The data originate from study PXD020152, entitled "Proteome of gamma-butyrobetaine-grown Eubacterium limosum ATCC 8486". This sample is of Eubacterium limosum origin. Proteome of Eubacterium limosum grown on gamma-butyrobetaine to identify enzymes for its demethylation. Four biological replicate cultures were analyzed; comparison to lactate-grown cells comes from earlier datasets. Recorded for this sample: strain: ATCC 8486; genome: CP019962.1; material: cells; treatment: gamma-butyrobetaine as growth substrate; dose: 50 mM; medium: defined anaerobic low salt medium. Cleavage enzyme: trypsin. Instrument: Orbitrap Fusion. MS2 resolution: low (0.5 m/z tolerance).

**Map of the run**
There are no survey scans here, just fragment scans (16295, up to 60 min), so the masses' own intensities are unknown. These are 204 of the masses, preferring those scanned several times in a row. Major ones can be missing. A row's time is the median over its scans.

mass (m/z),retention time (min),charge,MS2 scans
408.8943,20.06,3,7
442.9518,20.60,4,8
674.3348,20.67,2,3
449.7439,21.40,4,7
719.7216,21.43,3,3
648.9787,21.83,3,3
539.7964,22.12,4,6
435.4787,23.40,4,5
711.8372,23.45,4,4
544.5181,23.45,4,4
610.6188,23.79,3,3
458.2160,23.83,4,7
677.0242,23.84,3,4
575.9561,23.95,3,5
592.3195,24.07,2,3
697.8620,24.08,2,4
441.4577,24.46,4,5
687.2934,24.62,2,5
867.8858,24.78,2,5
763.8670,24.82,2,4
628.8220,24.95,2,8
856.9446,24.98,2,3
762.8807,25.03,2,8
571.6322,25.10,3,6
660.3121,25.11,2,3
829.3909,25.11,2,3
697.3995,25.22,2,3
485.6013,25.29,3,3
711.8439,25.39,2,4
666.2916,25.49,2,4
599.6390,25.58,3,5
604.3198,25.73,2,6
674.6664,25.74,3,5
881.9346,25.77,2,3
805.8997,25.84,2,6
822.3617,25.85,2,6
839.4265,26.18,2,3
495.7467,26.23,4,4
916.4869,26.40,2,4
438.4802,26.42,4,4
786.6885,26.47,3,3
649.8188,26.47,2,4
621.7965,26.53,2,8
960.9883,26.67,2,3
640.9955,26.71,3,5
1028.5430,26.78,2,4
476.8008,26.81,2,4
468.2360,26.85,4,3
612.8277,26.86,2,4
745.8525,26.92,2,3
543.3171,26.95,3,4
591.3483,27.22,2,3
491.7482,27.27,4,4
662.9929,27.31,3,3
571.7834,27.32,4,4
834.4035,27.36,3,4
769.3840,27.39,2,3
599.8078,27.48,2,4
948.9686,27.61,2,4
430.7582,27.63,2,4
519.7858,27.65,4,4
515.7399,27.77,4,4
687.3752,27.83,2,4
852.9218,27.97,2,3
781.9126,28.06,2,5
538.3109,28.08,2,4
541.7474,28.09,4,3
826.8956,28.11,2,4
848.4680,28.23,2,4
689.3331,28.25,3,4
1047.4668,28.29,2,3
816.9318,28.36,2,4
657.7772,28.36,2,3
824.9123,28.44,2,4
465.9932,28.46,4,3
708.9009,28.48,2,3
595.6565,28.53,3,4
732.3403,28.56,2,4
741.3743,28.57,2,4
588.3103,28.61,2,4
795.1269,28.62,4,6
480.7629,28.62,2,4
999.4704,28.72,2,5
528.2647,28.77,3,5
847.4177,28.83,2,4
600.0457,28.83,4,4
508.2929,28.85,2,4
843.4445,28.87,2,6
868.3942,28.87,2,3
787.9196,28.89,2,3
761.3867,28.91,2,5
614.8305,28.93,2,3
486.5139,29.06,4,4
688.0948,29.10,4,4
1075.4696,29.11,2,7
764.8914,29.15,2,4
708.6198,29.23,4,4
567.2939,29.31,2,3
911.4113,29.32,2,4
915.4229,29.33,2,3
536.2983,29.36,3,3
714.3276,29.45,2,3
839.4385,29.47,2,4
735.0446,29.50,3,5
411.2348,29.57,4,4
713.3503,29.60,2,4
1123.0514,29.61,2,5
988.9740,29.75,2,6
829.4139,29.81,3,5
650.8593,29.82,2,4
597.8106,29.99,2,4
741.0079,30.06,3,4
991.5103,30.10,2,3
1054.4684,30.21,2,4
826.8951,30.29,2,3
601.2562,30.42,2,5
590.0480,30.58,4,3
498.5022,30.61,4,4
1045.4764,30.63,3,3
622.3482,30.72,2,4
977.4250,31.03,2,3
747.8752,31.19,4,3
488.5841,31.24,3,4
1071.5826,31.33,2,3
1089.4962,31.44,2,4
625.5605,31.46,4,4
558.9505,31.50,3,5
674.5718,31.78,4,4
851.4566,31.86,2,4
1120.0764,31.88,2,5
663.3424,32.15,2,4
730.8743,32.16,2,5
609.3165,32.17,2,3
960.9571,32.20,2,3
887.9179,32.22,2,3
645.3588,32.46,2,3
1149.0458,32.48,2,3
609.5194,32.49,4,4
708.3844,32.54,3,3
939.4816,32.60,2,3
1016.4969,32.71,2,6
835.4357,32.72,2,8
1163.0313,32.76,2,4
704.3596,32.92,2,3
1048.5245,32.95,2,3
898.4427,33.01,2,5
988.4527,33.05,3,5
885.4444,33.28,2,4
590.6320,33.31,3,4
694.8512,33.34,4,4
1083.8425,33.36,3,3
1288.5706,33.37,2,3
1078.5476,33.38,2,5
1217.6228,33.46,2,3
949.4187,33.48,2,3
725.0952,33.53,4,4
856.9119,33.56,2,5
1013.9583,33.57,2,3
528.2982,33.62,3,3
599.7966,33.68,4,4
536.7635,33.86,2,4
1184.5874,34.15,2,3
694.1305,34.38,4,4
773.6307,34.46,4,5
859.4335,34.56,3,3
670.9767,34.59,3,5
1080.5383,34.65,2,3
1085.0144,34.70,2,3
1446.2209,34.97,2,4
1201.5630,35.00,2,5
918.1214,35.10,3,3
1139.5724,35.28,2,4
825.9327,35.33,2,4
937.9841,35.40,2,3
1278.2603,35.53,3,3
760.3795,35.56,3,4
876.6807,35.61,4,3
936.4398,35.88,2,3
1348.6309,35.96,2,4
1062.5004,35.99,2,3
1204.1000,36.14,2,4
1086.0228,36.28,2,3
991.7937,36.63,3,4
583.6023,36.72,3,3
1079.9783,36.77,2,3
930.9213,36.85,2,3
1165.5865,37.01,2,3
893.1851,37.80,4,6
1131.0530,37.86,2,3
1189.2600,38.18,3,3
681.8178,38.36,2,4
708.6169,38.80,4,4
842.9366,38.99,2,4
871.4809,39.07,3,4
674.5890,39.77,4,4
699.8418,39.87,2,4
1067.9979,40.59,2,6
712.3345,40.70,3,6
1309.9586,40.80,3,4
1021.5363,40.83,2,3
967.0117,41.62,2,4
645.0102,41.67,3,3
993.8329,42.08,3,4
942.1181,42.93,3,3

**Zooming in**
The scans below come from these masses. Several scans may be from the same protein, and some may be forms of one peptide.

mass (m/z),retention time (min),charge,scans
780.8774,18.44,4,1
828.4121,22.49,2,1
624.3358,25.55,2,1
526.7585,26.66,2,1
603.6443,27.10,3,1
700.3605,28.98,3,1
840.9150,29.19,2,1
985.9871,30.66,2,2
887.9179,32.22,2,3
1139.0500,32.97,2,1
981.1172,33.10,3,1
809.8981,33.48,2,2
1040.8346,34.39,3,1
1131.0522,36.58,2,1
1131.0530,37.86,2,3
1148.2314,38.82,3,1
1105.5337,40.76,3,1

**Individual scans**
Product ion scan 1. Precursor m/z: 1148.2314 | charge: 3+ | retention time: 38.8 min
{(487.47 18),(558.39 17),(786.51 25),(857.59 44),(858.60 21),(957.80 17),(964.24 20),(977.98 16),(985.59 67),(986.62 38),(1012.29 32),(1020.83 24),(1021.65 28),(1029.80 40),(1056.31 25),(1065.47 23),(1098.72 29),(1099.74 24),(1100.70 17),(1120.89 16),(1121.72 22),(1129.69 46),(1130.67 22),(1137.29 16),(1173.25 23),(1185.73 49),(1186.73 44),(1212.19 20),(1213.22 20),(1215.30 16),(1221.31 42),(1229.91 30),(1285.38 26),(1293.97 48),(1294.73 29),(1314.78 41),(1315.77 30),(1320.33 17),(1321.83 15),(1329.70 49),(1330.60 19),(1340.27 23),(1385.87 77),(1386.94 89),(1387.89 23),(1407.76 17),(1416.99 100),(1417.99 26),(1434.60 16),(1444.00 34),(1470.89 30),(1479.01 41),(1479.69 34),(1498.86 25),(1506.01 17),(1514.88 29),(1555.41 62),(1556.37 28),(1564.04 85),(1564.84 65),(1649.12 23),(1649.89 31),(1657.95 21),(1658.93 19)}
Ion assignments:
487.47,y(5)
558.39,y(6)
786.51,y(8)
857.59,y(9)
985.59,y(10)
1098.72,y(11)
1185.73,y(12)
1314.78,y(13)
1385.87,y(14)
1498.86,y(15)
957.80,y(19)^2
1657.95,y(31)^2
1029.80,b(18)^2
1065.47,b(19)^2
1129.69,b(20)^2
1173.25,b(21)^2
1229.91,b(22)^2
1293.97,b(23)^2
1386.94,b(25)^2
1479.01,b(27)^2
1564.04,b(29)^2
1320.33,b(24)-18^2
1649.12,b(31)^2 or y(31)-18^2
858.60,y(9) iso1
986.62,y(10) iso1
1099.74,y(11) iso1
1186.73,y(12) iso1
1315.77,y(13) iso1
First choice: KC[+57.0215]EVTFSYNSQNAQEGTIAESIQADLAAVGIK
Probability correct: 99%

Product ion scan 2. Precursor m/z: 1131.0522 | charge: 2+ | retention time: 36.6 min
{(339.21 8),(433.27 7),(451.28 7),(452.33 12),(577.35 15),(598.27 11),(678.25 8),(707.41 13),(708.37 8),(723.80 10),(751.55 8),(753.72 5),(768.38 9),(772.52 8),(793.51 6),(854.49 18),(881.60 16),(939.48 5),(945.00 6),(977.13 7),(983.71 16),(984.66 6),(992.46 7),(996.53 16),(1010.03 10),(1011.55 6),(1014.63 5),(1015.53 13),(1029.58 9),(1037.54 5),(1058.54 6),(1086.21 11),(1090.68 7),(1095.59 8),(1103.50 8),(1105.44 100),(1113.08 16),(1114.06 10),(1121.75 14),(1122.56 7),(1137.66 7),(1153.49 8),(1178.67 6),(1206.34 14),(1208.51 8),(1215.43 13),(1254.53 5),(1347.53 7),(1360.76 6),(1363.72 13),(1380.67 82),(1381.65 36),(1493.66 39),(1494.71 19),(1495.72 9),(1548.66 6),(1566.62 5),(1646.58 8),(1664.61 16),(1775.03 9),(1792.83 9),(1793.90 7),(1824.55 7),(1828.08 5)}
Ion assignments:
678.25,y(6)
992.46,y(9)
1208.51,y(11)
1380.67,y(13)
1493.66,y(14)
1792.83,y(17)
1010.03,y(19)^2
598.27,b(5)
768.38,b(7)
881.60,b(8)
996.53,b(9)
1103.50,y(10)-18
1363.72,y(13)-17
339.21,b(3)-17
451.28,b(4)-18
452.33,b(4)-17
751.55,b(7)-17
1566.62,b(15)-17
1381.65,y(13) iso1
1793.90,y(17) iso1
First choice: QNIIEGILN[+0.9840]GSEDQADTLMAK
Probability correct: 98%

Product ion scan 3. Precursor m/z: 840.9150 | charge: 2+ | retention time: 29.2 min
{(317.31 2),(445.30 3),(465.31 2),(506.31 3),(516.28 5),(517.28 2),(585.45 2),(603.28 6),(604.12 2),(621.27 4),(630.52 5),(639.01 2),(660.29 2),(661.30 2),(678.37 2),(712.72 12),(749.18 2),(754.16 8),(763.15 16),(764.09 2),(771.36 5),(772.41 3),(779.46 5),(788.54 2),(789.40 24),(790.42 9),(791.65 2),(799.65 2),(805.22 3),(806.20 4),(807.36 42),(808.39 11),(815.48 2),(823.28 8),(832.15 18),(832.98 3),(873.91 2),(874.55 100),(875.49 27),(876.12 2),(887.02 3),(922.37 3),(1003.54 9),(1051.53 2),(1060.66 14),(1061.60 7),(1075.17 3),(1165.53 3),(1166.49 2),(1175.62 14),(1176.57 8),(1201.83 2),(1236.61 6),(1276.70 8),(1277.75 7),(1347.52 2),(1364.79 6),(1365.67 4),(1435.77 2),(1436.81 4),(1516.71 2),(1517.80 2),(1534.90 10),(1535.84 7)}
Ion assignments:
317.31,y(3)
445.30,y(4)
516.28,y(5)
630.52,y(6)
874.55,y(8)
1003.54,y(9)
1060.66,y(10)
1175.62,y(11)
1276.70,y(12)
712.72,y(13)^2
763.15,y(14)^2
506.31,b(5)
621.27,b(6)
678.37,b(7)
807.36,b(8)
1051.53,b(10)
1165.53,b(11)
1236.61,b(12)
1364.79,b(13)
1435.77,b(14)
1534.90,b(15)
754.16,y(14)-18^2
603.28,b(6)-18
660.29,b(7)-18
789.40,b(8)-18
1516.71,b(15)-18
779.46,a(8)
832.15,precursor-18^2
517.28,y(5) iso1
604.12,b(6)-18 iso1
790.42,b(8)-18 iso1
808.39,b(8) iso1
875.49,y(8) iso1
1061.60,y(10) iso1
1166.49,b(11) iso1
1176.57,y(11) iso1
1277.75,y(12) iso1
1365.67,b(13) iso1
1535.84,b(15) iso1
First choice: GVTFTDGEPFNAQAVK
Probability correct: 99%

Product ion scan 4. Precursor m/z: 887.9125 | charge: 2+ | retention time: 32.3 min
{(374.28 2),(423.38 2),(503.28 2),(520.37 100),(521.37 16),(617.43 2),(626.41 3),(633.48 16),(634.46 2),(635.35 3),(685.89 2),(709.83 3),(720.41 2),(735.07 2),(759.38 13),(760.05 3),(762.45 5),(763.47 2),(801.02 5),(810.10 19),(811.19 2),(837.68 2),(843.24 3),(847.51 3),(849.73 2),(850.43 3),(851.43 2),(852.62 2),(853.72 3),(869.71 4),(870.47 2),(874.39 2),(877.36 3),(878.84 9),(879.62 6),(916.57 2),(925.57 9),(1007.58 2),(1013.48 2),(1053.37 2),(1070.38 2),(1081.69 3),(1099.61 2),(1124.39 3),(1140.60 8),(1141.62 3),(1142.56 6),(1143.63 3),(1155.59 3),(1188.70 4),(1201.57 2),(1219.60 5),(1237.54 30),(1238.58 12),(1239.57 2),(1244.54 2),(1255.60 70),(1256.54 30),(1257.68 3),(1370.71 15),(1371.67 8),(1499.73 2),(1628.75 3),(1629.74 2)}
Ion assignments:
423.38,y(3)
520.37,y(4)
633.48,y(5)
762.45,y(6)
925.57,y(7)
1370.71,y(11)
759.38,y(12)^2
810.10,y(13)^2
850.43,b(8)
1013.48,b(9)
1142.56,b(10)
1255.60,b(11)
1628.75,b(14)
503.28,y(4)-17
617.43,b(6)-17
1237.54,b(11)-18
878.84,precursor-18^2
521.37,y(4) iso1
763.47,y(6) iso1
851.43,b(8) iso1
1143.63,b(10) iso1
1371.67,y(11) iso1
1629.74,b(14) iso1
First choice: GVTFNDSQ[+0.9840]YEIPFEK
Probability correct: 50%

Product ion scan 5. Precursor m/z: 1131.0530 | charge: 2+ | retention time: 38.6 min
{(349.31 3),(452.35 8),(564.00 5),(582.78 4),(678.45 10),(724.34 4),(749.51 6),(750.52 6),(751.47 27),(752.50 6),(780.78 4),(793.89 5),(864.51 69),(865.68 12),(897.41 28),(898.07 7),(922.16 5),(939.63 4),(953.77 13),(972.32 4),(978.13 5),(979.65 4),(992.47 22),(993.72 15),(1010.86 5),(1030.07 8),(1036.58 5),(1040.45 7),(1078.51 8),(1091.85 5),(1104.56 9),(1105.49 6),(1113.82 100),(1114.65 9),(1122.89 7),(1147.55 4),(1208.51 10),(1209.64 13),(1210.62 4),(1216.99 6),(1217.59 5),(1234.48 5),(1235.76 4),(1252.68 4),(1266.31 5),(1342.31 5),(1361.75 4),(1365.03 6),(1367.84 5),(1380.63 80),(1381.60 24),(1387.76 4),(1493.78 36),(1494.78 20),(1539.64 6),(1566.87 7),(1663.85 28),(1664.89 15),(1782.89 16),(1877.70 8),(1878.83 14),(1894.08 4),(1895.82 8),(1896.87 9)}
The same precursor as scan 2, but 2 min later. Shared peaks include scan 2's y(6), y(9), y(11), y(13) and y(14).
Ion assignments:
349.31,y(3)
678.45,y(6)
749.51,y(7)
992.47,y(9)
1208.51,y(11)
1380.63,y(13)
1493.78,y(14)
1663.85,y(16)
897.41,y(17)^2
953.77,y(18)^2
1104.56,y(10)-17
452.35,b(4)-17
751.47,b(7)-17
864.51,b(8)-17
979.65,b(9)-17
1036.58,b(10)-17
1252.68,b(12)-17
1367.84,b(13)-17
1566.87,b(15)-17
1782.89,b(17)-17
1895.82,b(18)-17
752.50,b(7)-17 iso1
865.68,b(8)-17 iso1
1105.49,y(10)-17 iso1
1381.60,y(13) iso1
1664.89,y(16) iso1
1896.87,b(18)-17 iso1
First choice: QNIIEGILN[+0.9840]GSEDQADTLMAK
Probability correct: 98%

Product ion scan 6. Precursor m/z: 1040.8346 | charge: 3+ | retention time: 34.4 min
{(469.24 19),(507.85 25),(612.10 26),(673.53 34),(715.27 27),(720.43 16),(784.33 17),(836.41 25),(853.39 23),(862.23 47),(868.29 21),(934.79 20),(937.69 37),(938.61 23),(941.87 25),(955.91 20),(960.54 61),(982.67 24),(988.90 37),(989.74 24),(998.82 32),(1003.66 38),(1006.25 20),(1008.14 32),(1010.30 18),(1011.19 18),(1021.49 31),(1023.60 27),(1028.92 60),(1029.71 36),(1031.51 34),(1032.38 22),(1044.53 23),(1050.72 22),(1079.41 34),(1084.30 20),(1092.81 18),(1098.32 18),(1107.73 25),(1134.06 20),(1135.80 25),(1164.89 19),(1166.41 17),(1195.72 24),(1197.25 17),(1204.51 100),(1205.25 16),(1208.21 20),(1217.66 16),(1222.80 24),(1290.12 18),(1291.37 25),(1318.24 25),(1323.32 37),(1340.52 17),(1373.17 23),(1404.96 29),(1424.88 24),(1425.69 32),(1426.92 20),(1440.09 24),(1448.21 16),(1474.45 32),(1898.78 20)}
Ion assignments:
673.53,y(5)
836.41,y(6)
937.69,y(7)
1050.72,y(8)
1107.73,y(9)
1222.80,y(10)
612.10,y(10)^2
1424.88,y(12)
1204.51,y(21)^2
1195.72,b(12)
1092.81,b(21)^2
998.82,b(19)-18^2
469.24,b(5)-18 or y(7)^2
938.61,y(7) iso1
First choice: NEGGEVKPALAESWDISDDGLTYTFHLR
Probability correct: 90%

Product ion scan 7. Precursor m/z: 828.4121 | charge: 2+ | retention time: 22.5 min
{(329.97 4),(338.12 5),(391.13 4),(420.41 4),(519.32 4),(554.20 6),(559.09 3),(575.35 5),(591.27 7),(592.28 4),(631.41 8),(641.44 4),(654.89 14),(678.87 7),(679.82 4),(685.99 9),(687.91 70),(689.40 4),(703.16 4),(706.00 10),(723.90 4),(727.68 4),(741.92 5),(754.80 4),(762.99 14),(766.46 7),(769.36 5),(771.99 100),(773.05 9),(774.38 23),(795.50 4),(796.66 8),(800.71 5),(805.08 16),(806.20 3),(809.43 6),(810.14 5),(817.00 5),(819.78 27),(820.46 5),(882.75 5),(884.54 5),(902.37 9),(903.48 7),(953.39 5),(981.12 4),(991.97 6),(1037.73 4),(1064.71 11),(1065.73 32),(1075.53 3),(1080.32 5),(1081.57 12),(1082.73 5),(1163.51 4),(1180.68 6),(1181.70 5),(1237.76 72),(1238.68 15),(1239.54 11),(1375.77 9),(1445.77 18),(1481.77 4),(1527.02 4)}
Ion assignments:
575.35,y(5)
774.38,y(7)
902.37,y(8)
1065.73,y(9)
1180.68,y(10)
1237.76,y(11)
687.91,y(12)^2
1445.77,y(13)
771.99,y(14)^2
591.27,b(6)
953.39,b(9)
1081.57,b(10)
1481.77,b(14)
884.54,y(8)-18
1163.51,y(10)-17
762.99,y(14)-18^2
391.13,a(4)
1082.73,b(10) iso1
1181.70,y(10) iso1
1238.68,y(11) iso1
First choice: IPAHGDYQAQTGLER
Probability correct: 99%

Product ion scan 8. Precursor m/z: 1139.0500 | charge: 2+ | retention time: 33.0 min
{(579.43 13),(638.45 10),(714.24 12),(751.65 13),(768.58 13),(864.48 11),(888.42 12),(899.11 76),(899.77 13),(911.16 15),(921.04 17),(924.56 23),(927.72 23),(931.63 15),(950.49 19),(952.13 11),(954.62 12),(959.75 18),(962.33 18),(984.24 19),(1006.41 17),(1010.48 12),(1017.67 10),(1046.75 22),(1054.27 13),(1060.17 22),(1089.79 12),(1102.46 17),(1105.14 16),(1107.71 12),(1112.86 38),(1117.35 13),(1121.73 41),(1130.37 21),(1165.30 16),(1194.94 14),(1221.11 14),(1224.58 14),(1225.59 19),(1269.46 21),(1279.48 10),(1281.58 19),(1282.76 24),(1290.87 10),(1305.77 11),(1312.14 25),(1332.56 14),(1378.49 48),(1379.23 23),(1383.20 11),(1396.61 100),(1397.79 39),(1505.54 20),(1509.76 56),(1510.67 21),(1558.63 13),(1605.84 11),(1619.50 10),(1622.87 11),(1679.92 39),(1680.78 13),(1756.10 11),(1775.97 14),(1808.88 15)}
Compared with scan 5, the neutral mass is about 15.99 Da heavier. Moved by the same mass: scan 5's y(11) to 1224.58, y(13) to 1396.61, y(14) to 1509.76, y(16) to 1679.92.
Ion assignments:
579.43,y(5)
1224.58,y(11)
1281.58,y(12)
1396.61,y(13)
1509.76,y(14)
1622.87,y(15)
1679.92,y(16)
1808.88,y(17)
768.58,b(7)
1269.46,b(12)
1605.84,y(15)-17
638.45,b(6)-17
864.48,b(8)-17
1130.37,precursor-18^2
1397.79,y(13) iso1
1510.67,y(14) iso1
First choice: QNIIEGILN[+0.9840]GSEDQADTLM[+15.9949]AK
Probability correct: 85%

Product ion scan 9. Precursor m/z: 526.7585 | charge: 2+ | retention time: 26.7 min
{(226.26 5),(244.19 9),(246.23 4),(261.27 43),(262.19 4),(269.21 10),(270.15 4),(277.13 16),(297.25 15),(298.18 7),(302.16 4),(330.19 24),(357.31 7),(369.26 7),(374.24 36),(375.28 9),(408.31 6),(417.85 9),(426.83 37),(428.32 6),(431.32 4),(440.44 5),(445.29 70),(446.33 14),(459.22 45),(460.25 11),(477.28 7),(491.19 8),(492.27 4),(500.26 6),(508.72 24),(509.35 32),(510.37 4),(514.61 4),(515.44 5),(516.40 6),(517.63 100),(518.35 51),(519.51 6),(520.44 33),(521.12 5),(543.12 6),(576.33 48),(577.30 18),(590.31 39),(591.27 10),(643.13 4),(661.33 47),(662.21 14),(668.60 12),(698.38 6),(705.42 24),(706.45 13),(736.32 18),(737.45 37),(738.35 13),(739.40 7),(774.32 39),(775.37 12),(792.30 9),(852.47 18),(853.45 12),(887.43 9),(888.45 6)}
Ion assignments:
261.27,y(2)
374.24,y(3)
445.29,y(4)
576.33,y(5)
705.42,y(6)
852.47,y(7)
426.83,y(7)^2
477.28,b(4)
792.30,b(7)
244.19,y(2)-17
357.31,y(3)-17
428.32,y(4)-17
417.85,y(7)-18^2
330.19,b(3)-18
459.22,b(4)-18
661.33,b(6)-18
517.63,precursor-18^2
375.28,y(3) iso1
446.33,y(4) iso1
460.25,b(4)-18 iso1
577.30,y(5) iso1
662.21,b(6)-18 iso1
706.45,y(6) iso1
853.45,y(7) iso1
First choice: EAFEMAINK
Probability correct: 99%

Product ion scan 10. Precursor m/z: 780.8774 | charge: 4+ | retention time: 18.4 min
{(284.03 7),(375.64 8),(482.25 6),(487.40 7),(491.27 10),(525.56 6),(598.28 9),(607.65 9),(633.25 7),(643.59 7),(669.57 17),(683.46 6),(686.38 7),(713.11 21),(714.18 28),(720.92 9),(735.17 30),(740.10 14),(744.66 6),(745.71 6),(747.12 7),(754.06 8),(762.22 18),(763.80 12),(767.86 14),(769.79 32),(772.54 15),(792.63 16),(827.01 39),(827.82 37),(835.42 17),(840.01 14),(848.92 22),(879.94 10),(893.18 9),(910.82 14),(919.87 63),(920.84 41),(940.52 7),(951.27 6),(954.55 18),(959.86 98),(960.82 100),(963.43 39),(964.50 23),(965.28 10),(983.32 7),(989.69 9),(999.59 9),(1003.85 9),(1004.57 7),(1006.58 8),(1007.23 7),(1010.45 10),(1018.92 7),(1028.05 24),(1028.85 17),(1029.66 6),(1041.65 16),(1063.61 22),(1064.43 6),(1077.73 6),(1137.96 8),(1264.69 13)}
Ion assignments:
669.57,y(11)^2
713.11,y(12)^2
769.79,y(13)^2
827.01,y(14)^2
919.87,y(15)^2
963.43,y(16)^2
1028.05,y(17)^2
1063.61,y(18)^2
747.12,y(19)^3
959.86,y(26)^3
487.40,b(5)
714.18,b(7)
598.28,b(12)^2
735.17,b(14)^2
792.63,b(15)^2
848.92,b(16)^2
284.03,b(3)-17
1264.69,b(13)-18
686.38,a(7)
840.01,b(16)-18^2 or y(22)-18^3
First choice: NEGGEVKPALAESWDISDDGLTYTFHLR
Probability correct: 99%

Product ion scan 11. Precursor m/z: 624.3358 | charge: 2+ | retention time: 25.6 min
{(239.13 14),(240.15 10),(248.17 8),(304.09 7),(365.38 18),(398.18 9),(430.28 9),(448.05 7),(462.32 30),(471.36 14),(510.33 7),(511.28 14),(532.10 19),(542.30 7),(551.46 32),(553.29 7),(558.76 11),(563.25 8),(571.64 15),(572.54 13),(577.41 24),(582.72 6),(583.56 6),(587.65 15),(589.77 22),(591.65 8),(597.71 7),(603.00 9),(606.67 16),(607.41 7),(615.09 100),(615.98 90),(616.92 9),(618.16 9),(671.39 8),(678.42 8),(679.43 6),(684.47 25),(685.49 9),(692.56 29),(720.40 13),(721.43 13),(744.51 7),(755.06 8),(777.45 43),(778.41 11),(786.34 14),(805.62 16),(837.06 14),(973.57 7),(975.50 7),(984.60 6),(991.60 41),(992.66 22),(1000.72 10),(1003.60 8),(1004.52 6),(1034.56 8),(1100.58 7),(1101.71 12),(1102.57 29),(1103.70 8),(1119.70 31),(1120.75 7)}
Ion assignments:
248.17,y(2)
462.32,y(4)
577.41,y(5)
692.56,y(6)
805.62,y(7)
991.60,y(8)
1119.70,y(9)
671.39,b(5)
786.34,b(6)
1000.72,b(8)
1101.71,b(9)
973.57,y(8)-18
1102.57,y(9)-17
239.13,b(2)-18
551.46,b(9)^2 or y(9)-18^2
615.09,precursor-18^2
992.66,y(8) iso1
1103.70,y(9)-17 iso1
1120.75,y(9) iso1
First choice: KQWLDDTITK
Probability correct: 99%

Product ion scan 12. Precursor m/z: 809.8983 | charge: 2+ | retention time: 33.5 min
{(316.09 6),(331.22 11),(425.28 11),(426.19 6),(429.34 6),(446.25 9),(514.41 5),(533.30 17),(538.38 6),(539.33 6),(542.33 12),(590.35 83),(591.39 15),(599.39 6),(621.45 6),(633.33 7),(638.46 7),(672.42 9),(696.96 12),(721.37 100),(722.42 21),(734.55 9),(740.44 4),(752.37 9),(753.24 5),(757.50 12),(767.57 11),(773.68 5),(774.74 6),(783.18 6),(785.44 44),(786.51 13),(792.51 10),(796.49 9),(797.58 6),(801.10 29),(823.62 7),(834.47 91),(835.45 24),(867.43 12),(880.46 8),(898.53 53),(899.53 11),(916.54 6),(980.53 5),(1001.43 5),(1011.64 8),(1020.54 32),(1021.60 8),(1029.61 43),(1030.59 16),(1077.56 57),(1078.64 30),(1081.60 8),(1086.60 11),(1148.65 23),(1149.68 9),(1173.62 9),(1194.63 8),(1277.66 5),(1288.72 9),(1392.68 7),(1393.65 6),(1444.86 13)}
Ion assignments:
331.22,y(3)
446.25,y(4)
533.30,y(5)
590.35,y(6)
721.37,y(7)
834.47,y(8)
1020.54,y(9)
1077.56,y(10)
539.33,y(10)^2
1148.65,y(11)
1277.66,y(12)
1392.68,y(13)
696.96,y(13)^2
542.33,b(5)
599.39,b(6)
785.44,b(7)
898.53,b(8)
1029.61,b(9)
1086.60,b(10)
1173.62,b(11)
1288.72,b(12)
1444.86,b(14)
429.34,y(4)-17
880.46,b(8)-18
1011.64,b(9)-18
514.41,a(5)
801.10,precursor-18^2
591.39,y(6) iso1
722.42,y(7) iso1
786.51,b(7) iso1
835.45,y(8) iso1
899.53,b(8) iso1
1021.60,y(9) iso1
1030.59,b(9) iso1
1078.64,y(10) iso1
1149.68,y(11) iso1
1393.65,y(13) iso1
First choice: LLDEAGWIMGSDGVR
Probability correct: 99%

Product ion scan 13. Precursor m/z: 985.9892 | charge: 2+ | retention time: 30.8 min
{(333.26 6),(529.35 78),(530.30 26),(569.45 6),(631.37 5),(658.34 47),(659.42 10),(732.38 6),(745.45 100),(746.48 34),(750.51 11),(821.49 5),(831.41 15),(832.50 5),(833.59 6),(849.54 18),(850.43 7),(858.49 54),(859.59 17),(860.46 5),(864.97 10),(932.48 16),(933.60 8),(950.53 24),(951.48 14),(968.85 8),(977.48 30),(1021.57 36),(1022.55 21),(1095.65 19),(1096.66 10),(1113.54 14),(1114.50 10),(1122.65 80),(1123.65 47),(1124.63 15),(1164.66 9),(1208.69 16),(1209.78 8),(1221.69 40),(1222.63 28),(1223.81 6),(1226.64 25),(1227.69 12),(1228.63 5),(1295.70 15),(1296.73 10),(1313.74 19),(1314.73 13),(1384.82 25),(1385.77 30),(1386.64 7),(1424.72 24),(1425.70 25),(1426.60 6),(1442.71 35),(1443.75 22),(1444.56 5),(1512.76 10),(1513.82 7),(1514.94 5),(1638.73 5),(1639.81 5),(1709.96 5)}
Ion assignments:
333.26,y(3)
529.35,y(5)
658.34,y(6)
745.45,y(7)
858.49,y(8)
1021.57,y(9)
1122.65,y(10)
1221.69,y(11)
1384.82,y(12)
1512.76,y(14)
864.97,y(16)^2
750.51,b(7)
849.54,b(8)
950.53,b(9)
1113.54,b(10)
1226.64,b(11)
1313.74,b(12)
1442.71,b(13)
1638.73,b(15)
1709.96,b(16)
569.45,b(6)-18
732.38,b(7)-18
831.41,b(8)-18
932.48,b(9)-18
1208.69,b(11)-18
1295.70,b(12)-18
1424.72,b(13)-18
977.48,precursor-18^2
530.30,y(5) iso1
659.42,y(6) iso1
746.48,y(7) iso1
832.50,b(8)-18 iso1
850.43,b(8) iso1
859.59,y(8) iso1
933.60,b(9)-18 iso1
951.48,b(9) iso1
1022.55,y(9) iso1
1114.50,b(10) iso1
1123.65,y(10) iso1
1209.78,b(11)-18 iso1
1222.63,y(11) iso1
1227.69,b(11) iso1
1296.73,b(12)-18 iso1
1314.73,b(12) iso1
1443.75,b(13) iso1
1513.82,y(14) iso1
1639.81,b(15) iso1
First choice: LESEGAYVTYLSEPVASR
Probability correct: 99%

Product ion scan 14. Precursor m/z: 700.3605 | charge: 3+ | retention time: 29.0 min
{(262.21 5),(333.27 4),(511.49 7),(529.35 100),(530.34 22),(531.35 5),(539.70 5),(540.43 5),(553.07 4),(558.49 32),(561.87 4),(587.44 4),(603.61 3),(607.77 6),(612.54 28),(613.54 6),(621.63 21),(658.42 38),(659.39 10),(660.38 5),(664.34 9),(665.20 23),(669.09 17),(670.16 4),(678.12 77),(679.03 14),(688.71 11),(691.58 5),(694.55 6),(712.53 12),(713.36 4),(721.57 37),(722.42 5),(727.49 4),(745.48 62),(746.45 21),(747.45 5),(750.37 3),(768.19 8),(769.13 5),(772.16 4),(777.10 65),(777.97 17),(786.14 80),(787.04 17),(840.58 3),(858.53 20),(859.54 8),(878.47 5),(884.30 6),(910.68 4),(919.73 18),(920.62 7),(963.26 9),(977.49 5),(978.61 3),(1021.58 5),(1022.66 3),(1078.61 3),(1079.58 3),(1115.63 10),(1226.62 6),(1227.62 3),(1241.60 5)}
Compared with scan 13, this peptide measures about 128.10 Da heavier. Shared peaks include scan 13's y(3), y(5), y(6), y(7), y(8) and y(9). Shifted by that mass: that scan's b(7) to 878.47 (b(8) here), b(9) to 1078.61 (b(10) here), b(10) to 1241.60 (b(11) here).
Ion assignments:
262.21,y(2)
333.27,y(3)
529.35,y(5)
658.42,y(6)
745.48,y(7)
858.53,y(8)
1021.58,y(9)
561.87,y(10)^2
587.44,b(5)
878.47,b(8)
1078.61,b(10)
1241.60,b(11)
621.63,b(11)^2
678.12,b(12)^2
721.57,b(13)^2
786.14,b(14)^2
884.30,b(16)^2
919.73,b(17)^2
963.26,b(18)^2
727.49,y(7)-18
840.58,y(8)-18
612.54,b(11)-18^2
669.09,b(12)-18^2
712.53,b(13)-18^2
777.10,b(14)-18^2
530.34,y(5) iso1
659.39,y(6) iso1
746.45,y(7) iso1
859.54,y(8) iso1
1022.66,y(9) iso1
First choice: KLESEGAYVTYLSEPVASR
Probability correct: 99%

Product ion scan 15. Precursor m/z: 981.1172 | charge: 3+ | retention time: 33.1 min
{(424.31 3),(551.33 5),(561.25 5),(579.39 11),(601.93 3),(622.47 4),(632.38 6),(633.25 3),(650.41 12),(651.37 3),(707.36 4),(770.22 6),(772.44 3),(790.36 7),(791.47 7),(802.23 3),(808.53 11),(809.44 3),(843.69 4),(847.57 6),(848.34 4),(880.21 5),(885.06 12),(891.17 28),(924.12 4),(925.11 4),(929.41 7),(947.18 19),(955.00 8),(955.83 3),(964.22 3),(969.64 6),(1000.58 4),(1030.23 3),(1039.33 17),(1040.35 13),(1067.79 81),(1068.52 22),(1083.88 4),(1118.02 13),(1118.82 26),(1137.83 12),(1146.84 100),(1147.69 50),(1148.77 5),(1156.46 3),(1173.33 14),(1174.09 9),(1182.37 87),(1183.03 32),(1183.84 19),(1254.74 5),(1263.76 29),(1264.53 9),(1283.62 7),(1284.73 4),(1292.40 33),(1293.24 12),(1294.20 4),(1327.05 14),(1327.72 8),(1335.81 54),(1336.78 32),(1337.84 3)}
Ion assignments:
1000.58,y(8)
1039.33,y(17)^2
1067.79,y(18)^2
1118.02,y(19)^2
1146.84,y(20)^2
1182.37,y(21)^2
1263.76,y(22)^2
1292.40,y(23)^2
1335.81,y(24)^2
891.17,y(24)^3
579.39,b(6)
650.41,b(7)
707.36,b(8)
808.53,b(9)
1137.83,y(20)-18^2
1173.33,y(21)-18^2
885.06,y(24)-18^3
561.25,b(6)-18
632.38,b(7)-18
790.36,b(9)-18
633.25,b(7)-18 iso1
651.37,b(7) iso1
809.44,b(9) iso1
First choice: DGVSGYAGTGPWVLAEHEDNQYATFTR
Probability correct: 99%

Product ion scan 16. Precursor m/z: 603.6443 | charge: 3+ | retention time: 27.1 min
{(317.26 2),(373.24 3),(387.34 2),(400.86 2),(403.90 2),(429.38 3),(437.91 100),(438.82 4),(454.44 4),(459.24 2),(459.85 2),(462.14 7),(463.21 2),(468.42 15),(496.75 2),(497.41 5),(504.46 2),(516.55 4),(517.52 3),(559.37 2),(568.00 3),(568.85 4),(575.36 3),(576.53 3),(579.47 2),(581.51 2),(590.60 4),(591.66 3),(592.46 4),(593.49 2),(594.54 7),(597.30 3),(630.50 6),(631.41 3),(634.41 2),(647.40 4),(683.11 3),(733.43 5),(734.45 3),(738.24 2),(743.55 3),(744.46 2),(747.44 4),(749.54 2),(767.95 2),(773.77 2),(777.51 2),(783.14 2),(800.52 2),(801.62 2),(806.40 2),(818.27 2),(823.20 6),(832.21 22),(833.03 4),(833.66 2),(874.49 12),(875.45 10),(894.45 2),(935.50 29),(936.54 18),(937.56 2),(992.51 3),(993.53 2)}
Against scan 3, the neutral mass is about 128.10 Da heavier. The peaks in common include scan 3's y(8). Shifted by that mass: scan 3's b(5) to 634.41 (b(6) here), b(7) to 806.40 (b(8) here), b(8) to 935.50 (b(9) here).
Ion assignments:
874.49,y(8)
437.91,y(8)^2
634.41,b(6)
806.40,b(8)
935.50,b(9)
468.42,b(9)^2
647.40,b(12)^2
832.21,b(16)^2 or y(16)-18^2
936.54,b(9) iso1
First choice: KGVTFTDGEPFNAQAVK
Probability correct: 99%

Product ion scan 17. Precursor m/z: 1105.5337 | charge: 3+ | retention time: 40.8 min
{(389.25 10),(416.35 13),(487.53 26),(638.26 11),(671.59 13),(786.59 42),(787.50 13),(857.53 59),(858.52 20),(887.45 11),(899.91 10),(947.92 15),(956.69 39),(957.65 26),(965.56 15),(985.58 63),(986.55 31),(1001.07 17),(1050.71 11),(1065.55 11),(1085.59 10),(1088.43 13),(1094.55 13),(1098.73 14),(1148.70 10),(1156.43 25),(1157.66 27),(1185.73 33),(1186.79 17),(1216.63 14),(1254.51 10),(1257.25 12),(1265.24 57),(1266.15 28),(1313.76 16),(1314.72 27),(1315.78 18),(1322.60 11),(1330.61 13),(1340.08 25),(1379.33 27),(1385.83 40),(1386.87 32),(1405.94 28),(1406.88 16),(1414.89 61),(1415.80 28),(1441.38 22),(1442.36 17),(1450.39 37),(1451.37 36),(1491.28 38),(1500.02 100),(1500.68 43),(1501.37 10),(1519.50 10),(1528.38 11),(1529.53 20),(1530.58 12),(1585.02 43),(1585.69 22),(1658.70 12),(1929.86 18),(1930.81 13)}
Compared with scan 1, this peptide measures about 128.09 Da lighter. Recurring here: that scan's y(8), y(9), y(10), y(11), y(12), y(13) and y(14). Moved by the same mass, divided by the ion's charge: scan 1's b(18)^2 to 965.56 (b(17)^2 here), b(19)^2 to 1001.07 (b(18)^2 here), b(20)^2 to 1065.55 (b(19)^2 here), b(25)^2 to 1322.60 (b(24)^2 here), b(27)^2 to 1414.89 (b(26)^2 here).
Ion assignments:
416.35,y(4)
671.59,y(7)
786.59,y(8)
857.53,y(9)
985.58,y(10)
1098.73,y(11)
1185.73,y(12)
1314.72,y(13)
1385.83,y(14)
1157.66,y(23)^2
1340.08,y(26)^2
389.25,b(3)
887.45,b(7)
1088.43,b(9)
1216.63,b(10)
1330.61,b(11)
1529.53,b(13)
1658.70,b(14)
1929.86,b(17)
965.56,b(17)^2
1001.07,b(18)^2
1065.55,b(19)^2
1265.24,b(23)^2
1322.60,b(24)^2
1379.33,b(25)^2
1414.89,b(26)^2
1450.39,b(27)^2
1500.02,b(28)^2
1528.38,b(29)^2
1585.02,b(30)^2
1148.70,y(23)-18^2
899.91,b(16)-18^2
956.69,b(17)-18^2
1313.76,b(24)-18^2
1405.94,b(26)-18^2
1441.38,b(27)-18^2
1519.50,b(29)-18^2
787.50,y(8) iso1
986.55,y(10) iso1
1186.79,y(12) iso1
1315.78,y(13) iso1
1386.87,y(14) iso1
1530.58,b(13) iso1
1930.81,b(17) iso1
First choice: C[+57.0215]EVTFSYNSQNAQEGTIAESIQADLAAVGIK
Probability correct: 99%

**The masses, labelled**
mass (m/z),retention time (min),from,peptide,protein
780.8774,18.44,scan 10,NEGGEVKPALAESWDISDDGLTYTFHLR,"Nickel ABC transporter, nickel/metallophore periplasmic binding protein (A0AAC9QXG5)"
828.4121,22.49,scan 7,IPAHGDYQAQTGLER,"Nickel ABC transporter, nickel/metallophore periplasmic binding protein (A0AAC9QXG5)"
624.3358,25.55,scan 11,KQWLDDTITK,"Nickel ABC transporter, nickel/metallophore periplasmic binding protein (A0AAC9QXG5)"
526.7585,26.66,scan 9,EAFEMAINK,"Nickel ABC transporter, nickel/metallophore periplasmic binding protein (A0AAC9QXG5)"
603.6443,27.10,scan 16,KGVTFTDGEPFNAQAVK,"Nickel ABC transporter, nickel/metallophore periplasmic binding protein (A0AAC9QXG5)"
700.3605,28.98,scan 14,KLESEGAYVTYLSEPVASR,"Nickel ABC transporter, nickel/metallophore periplasmic binding protein (A0AAC9QXG5)"
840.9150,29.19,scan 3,GVTFTDGEPFNAQAVK,"Nickel ABC transporter, nickel/metallophore periplasmic binding protein (A0AAC9QXG5)"
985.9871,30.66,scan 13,LESEGAYVTYLSEPVASR,"Nickel ABC transporter, nickel/metallophore periplasmic binding protein (A0AAC9QXG5)"
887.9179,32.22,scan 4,GVTFNDSQ[+0.9840]YEIPFEK (only a guess),"Nickel ABC transporter, nickel/metallophore periplasmic binding protein (A0AAC9QXG5), if the peptide is right"
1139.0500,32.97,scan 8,QNIIEGILN[+0.9840]GSEDQADTLM[+15.9949]AK,"Nickel ABC transporter, nickel/metallophore periplasmic binding protein (A0AAC9QXG5)"
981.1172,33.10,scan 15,DGVSGYAGTGPWVLAEHEDNQYATFTR,"Nickel ABC transporter, nickel/metallophore periplasmic binding protein (A0AAC9QXG5)"
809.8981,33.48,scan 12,LLDEAGWIMGSDGVR,"Nickel ABC transporter, nickel/metallophore periplasmic binding protein (A0AAC9QXG5)"
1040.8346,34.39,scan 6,NEGGEVKPALAESWDISDDGLTYTFHLR,"Nickel ABC transporter, nickel/metallophore periplasmic binding protein (A0AAC9QXG5)"
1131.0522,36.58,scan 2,QNIIEGILN[+0.9840]GSEDQADTLMAK,"Nickel ABC transporter, nickel/metallophore periplasmic binding protein (A0AAC9QXG5)"
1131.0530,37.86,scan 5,QNIIEGILN[+0.9840]GSEDQADTLMAK,"Nickel ABC transporter, nickel/metallophore periplasmic binding protein (A0AAC9QXG5)"
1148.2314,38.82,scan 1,KC[+57.0215]EVTFSYNSQNAQEGTIAESIQADLAAVGIK,"Nickel ABC transporter, nickel/metallophore periplasmic binding protein (A0AAC9QXG5)"
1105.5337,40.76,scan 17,C[+57.0215]EVTFSYNSQNAQEGTIAESIQADLAAVGIK,"Nickel ABC transporter, nickel/metallophore periplasmic binding protein (A0AAC9QXG5)"

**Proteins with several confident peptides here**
- Scans 1, 2, 3, 5, 6, 7, 8, 9, 10, 11, 12, 13, 14, 15, 16 and 17: 13 peptides of Nickel ABC transporter, nickel/metallophore periplasmic binding protein (B2M23_19525, A0AAC9QXG5). These scans cover residues 70-114, 183-209, 261-279, 297-326, 348-362, 368-399 and 442-466 of its 534 residues. Scan 4 may belong here too.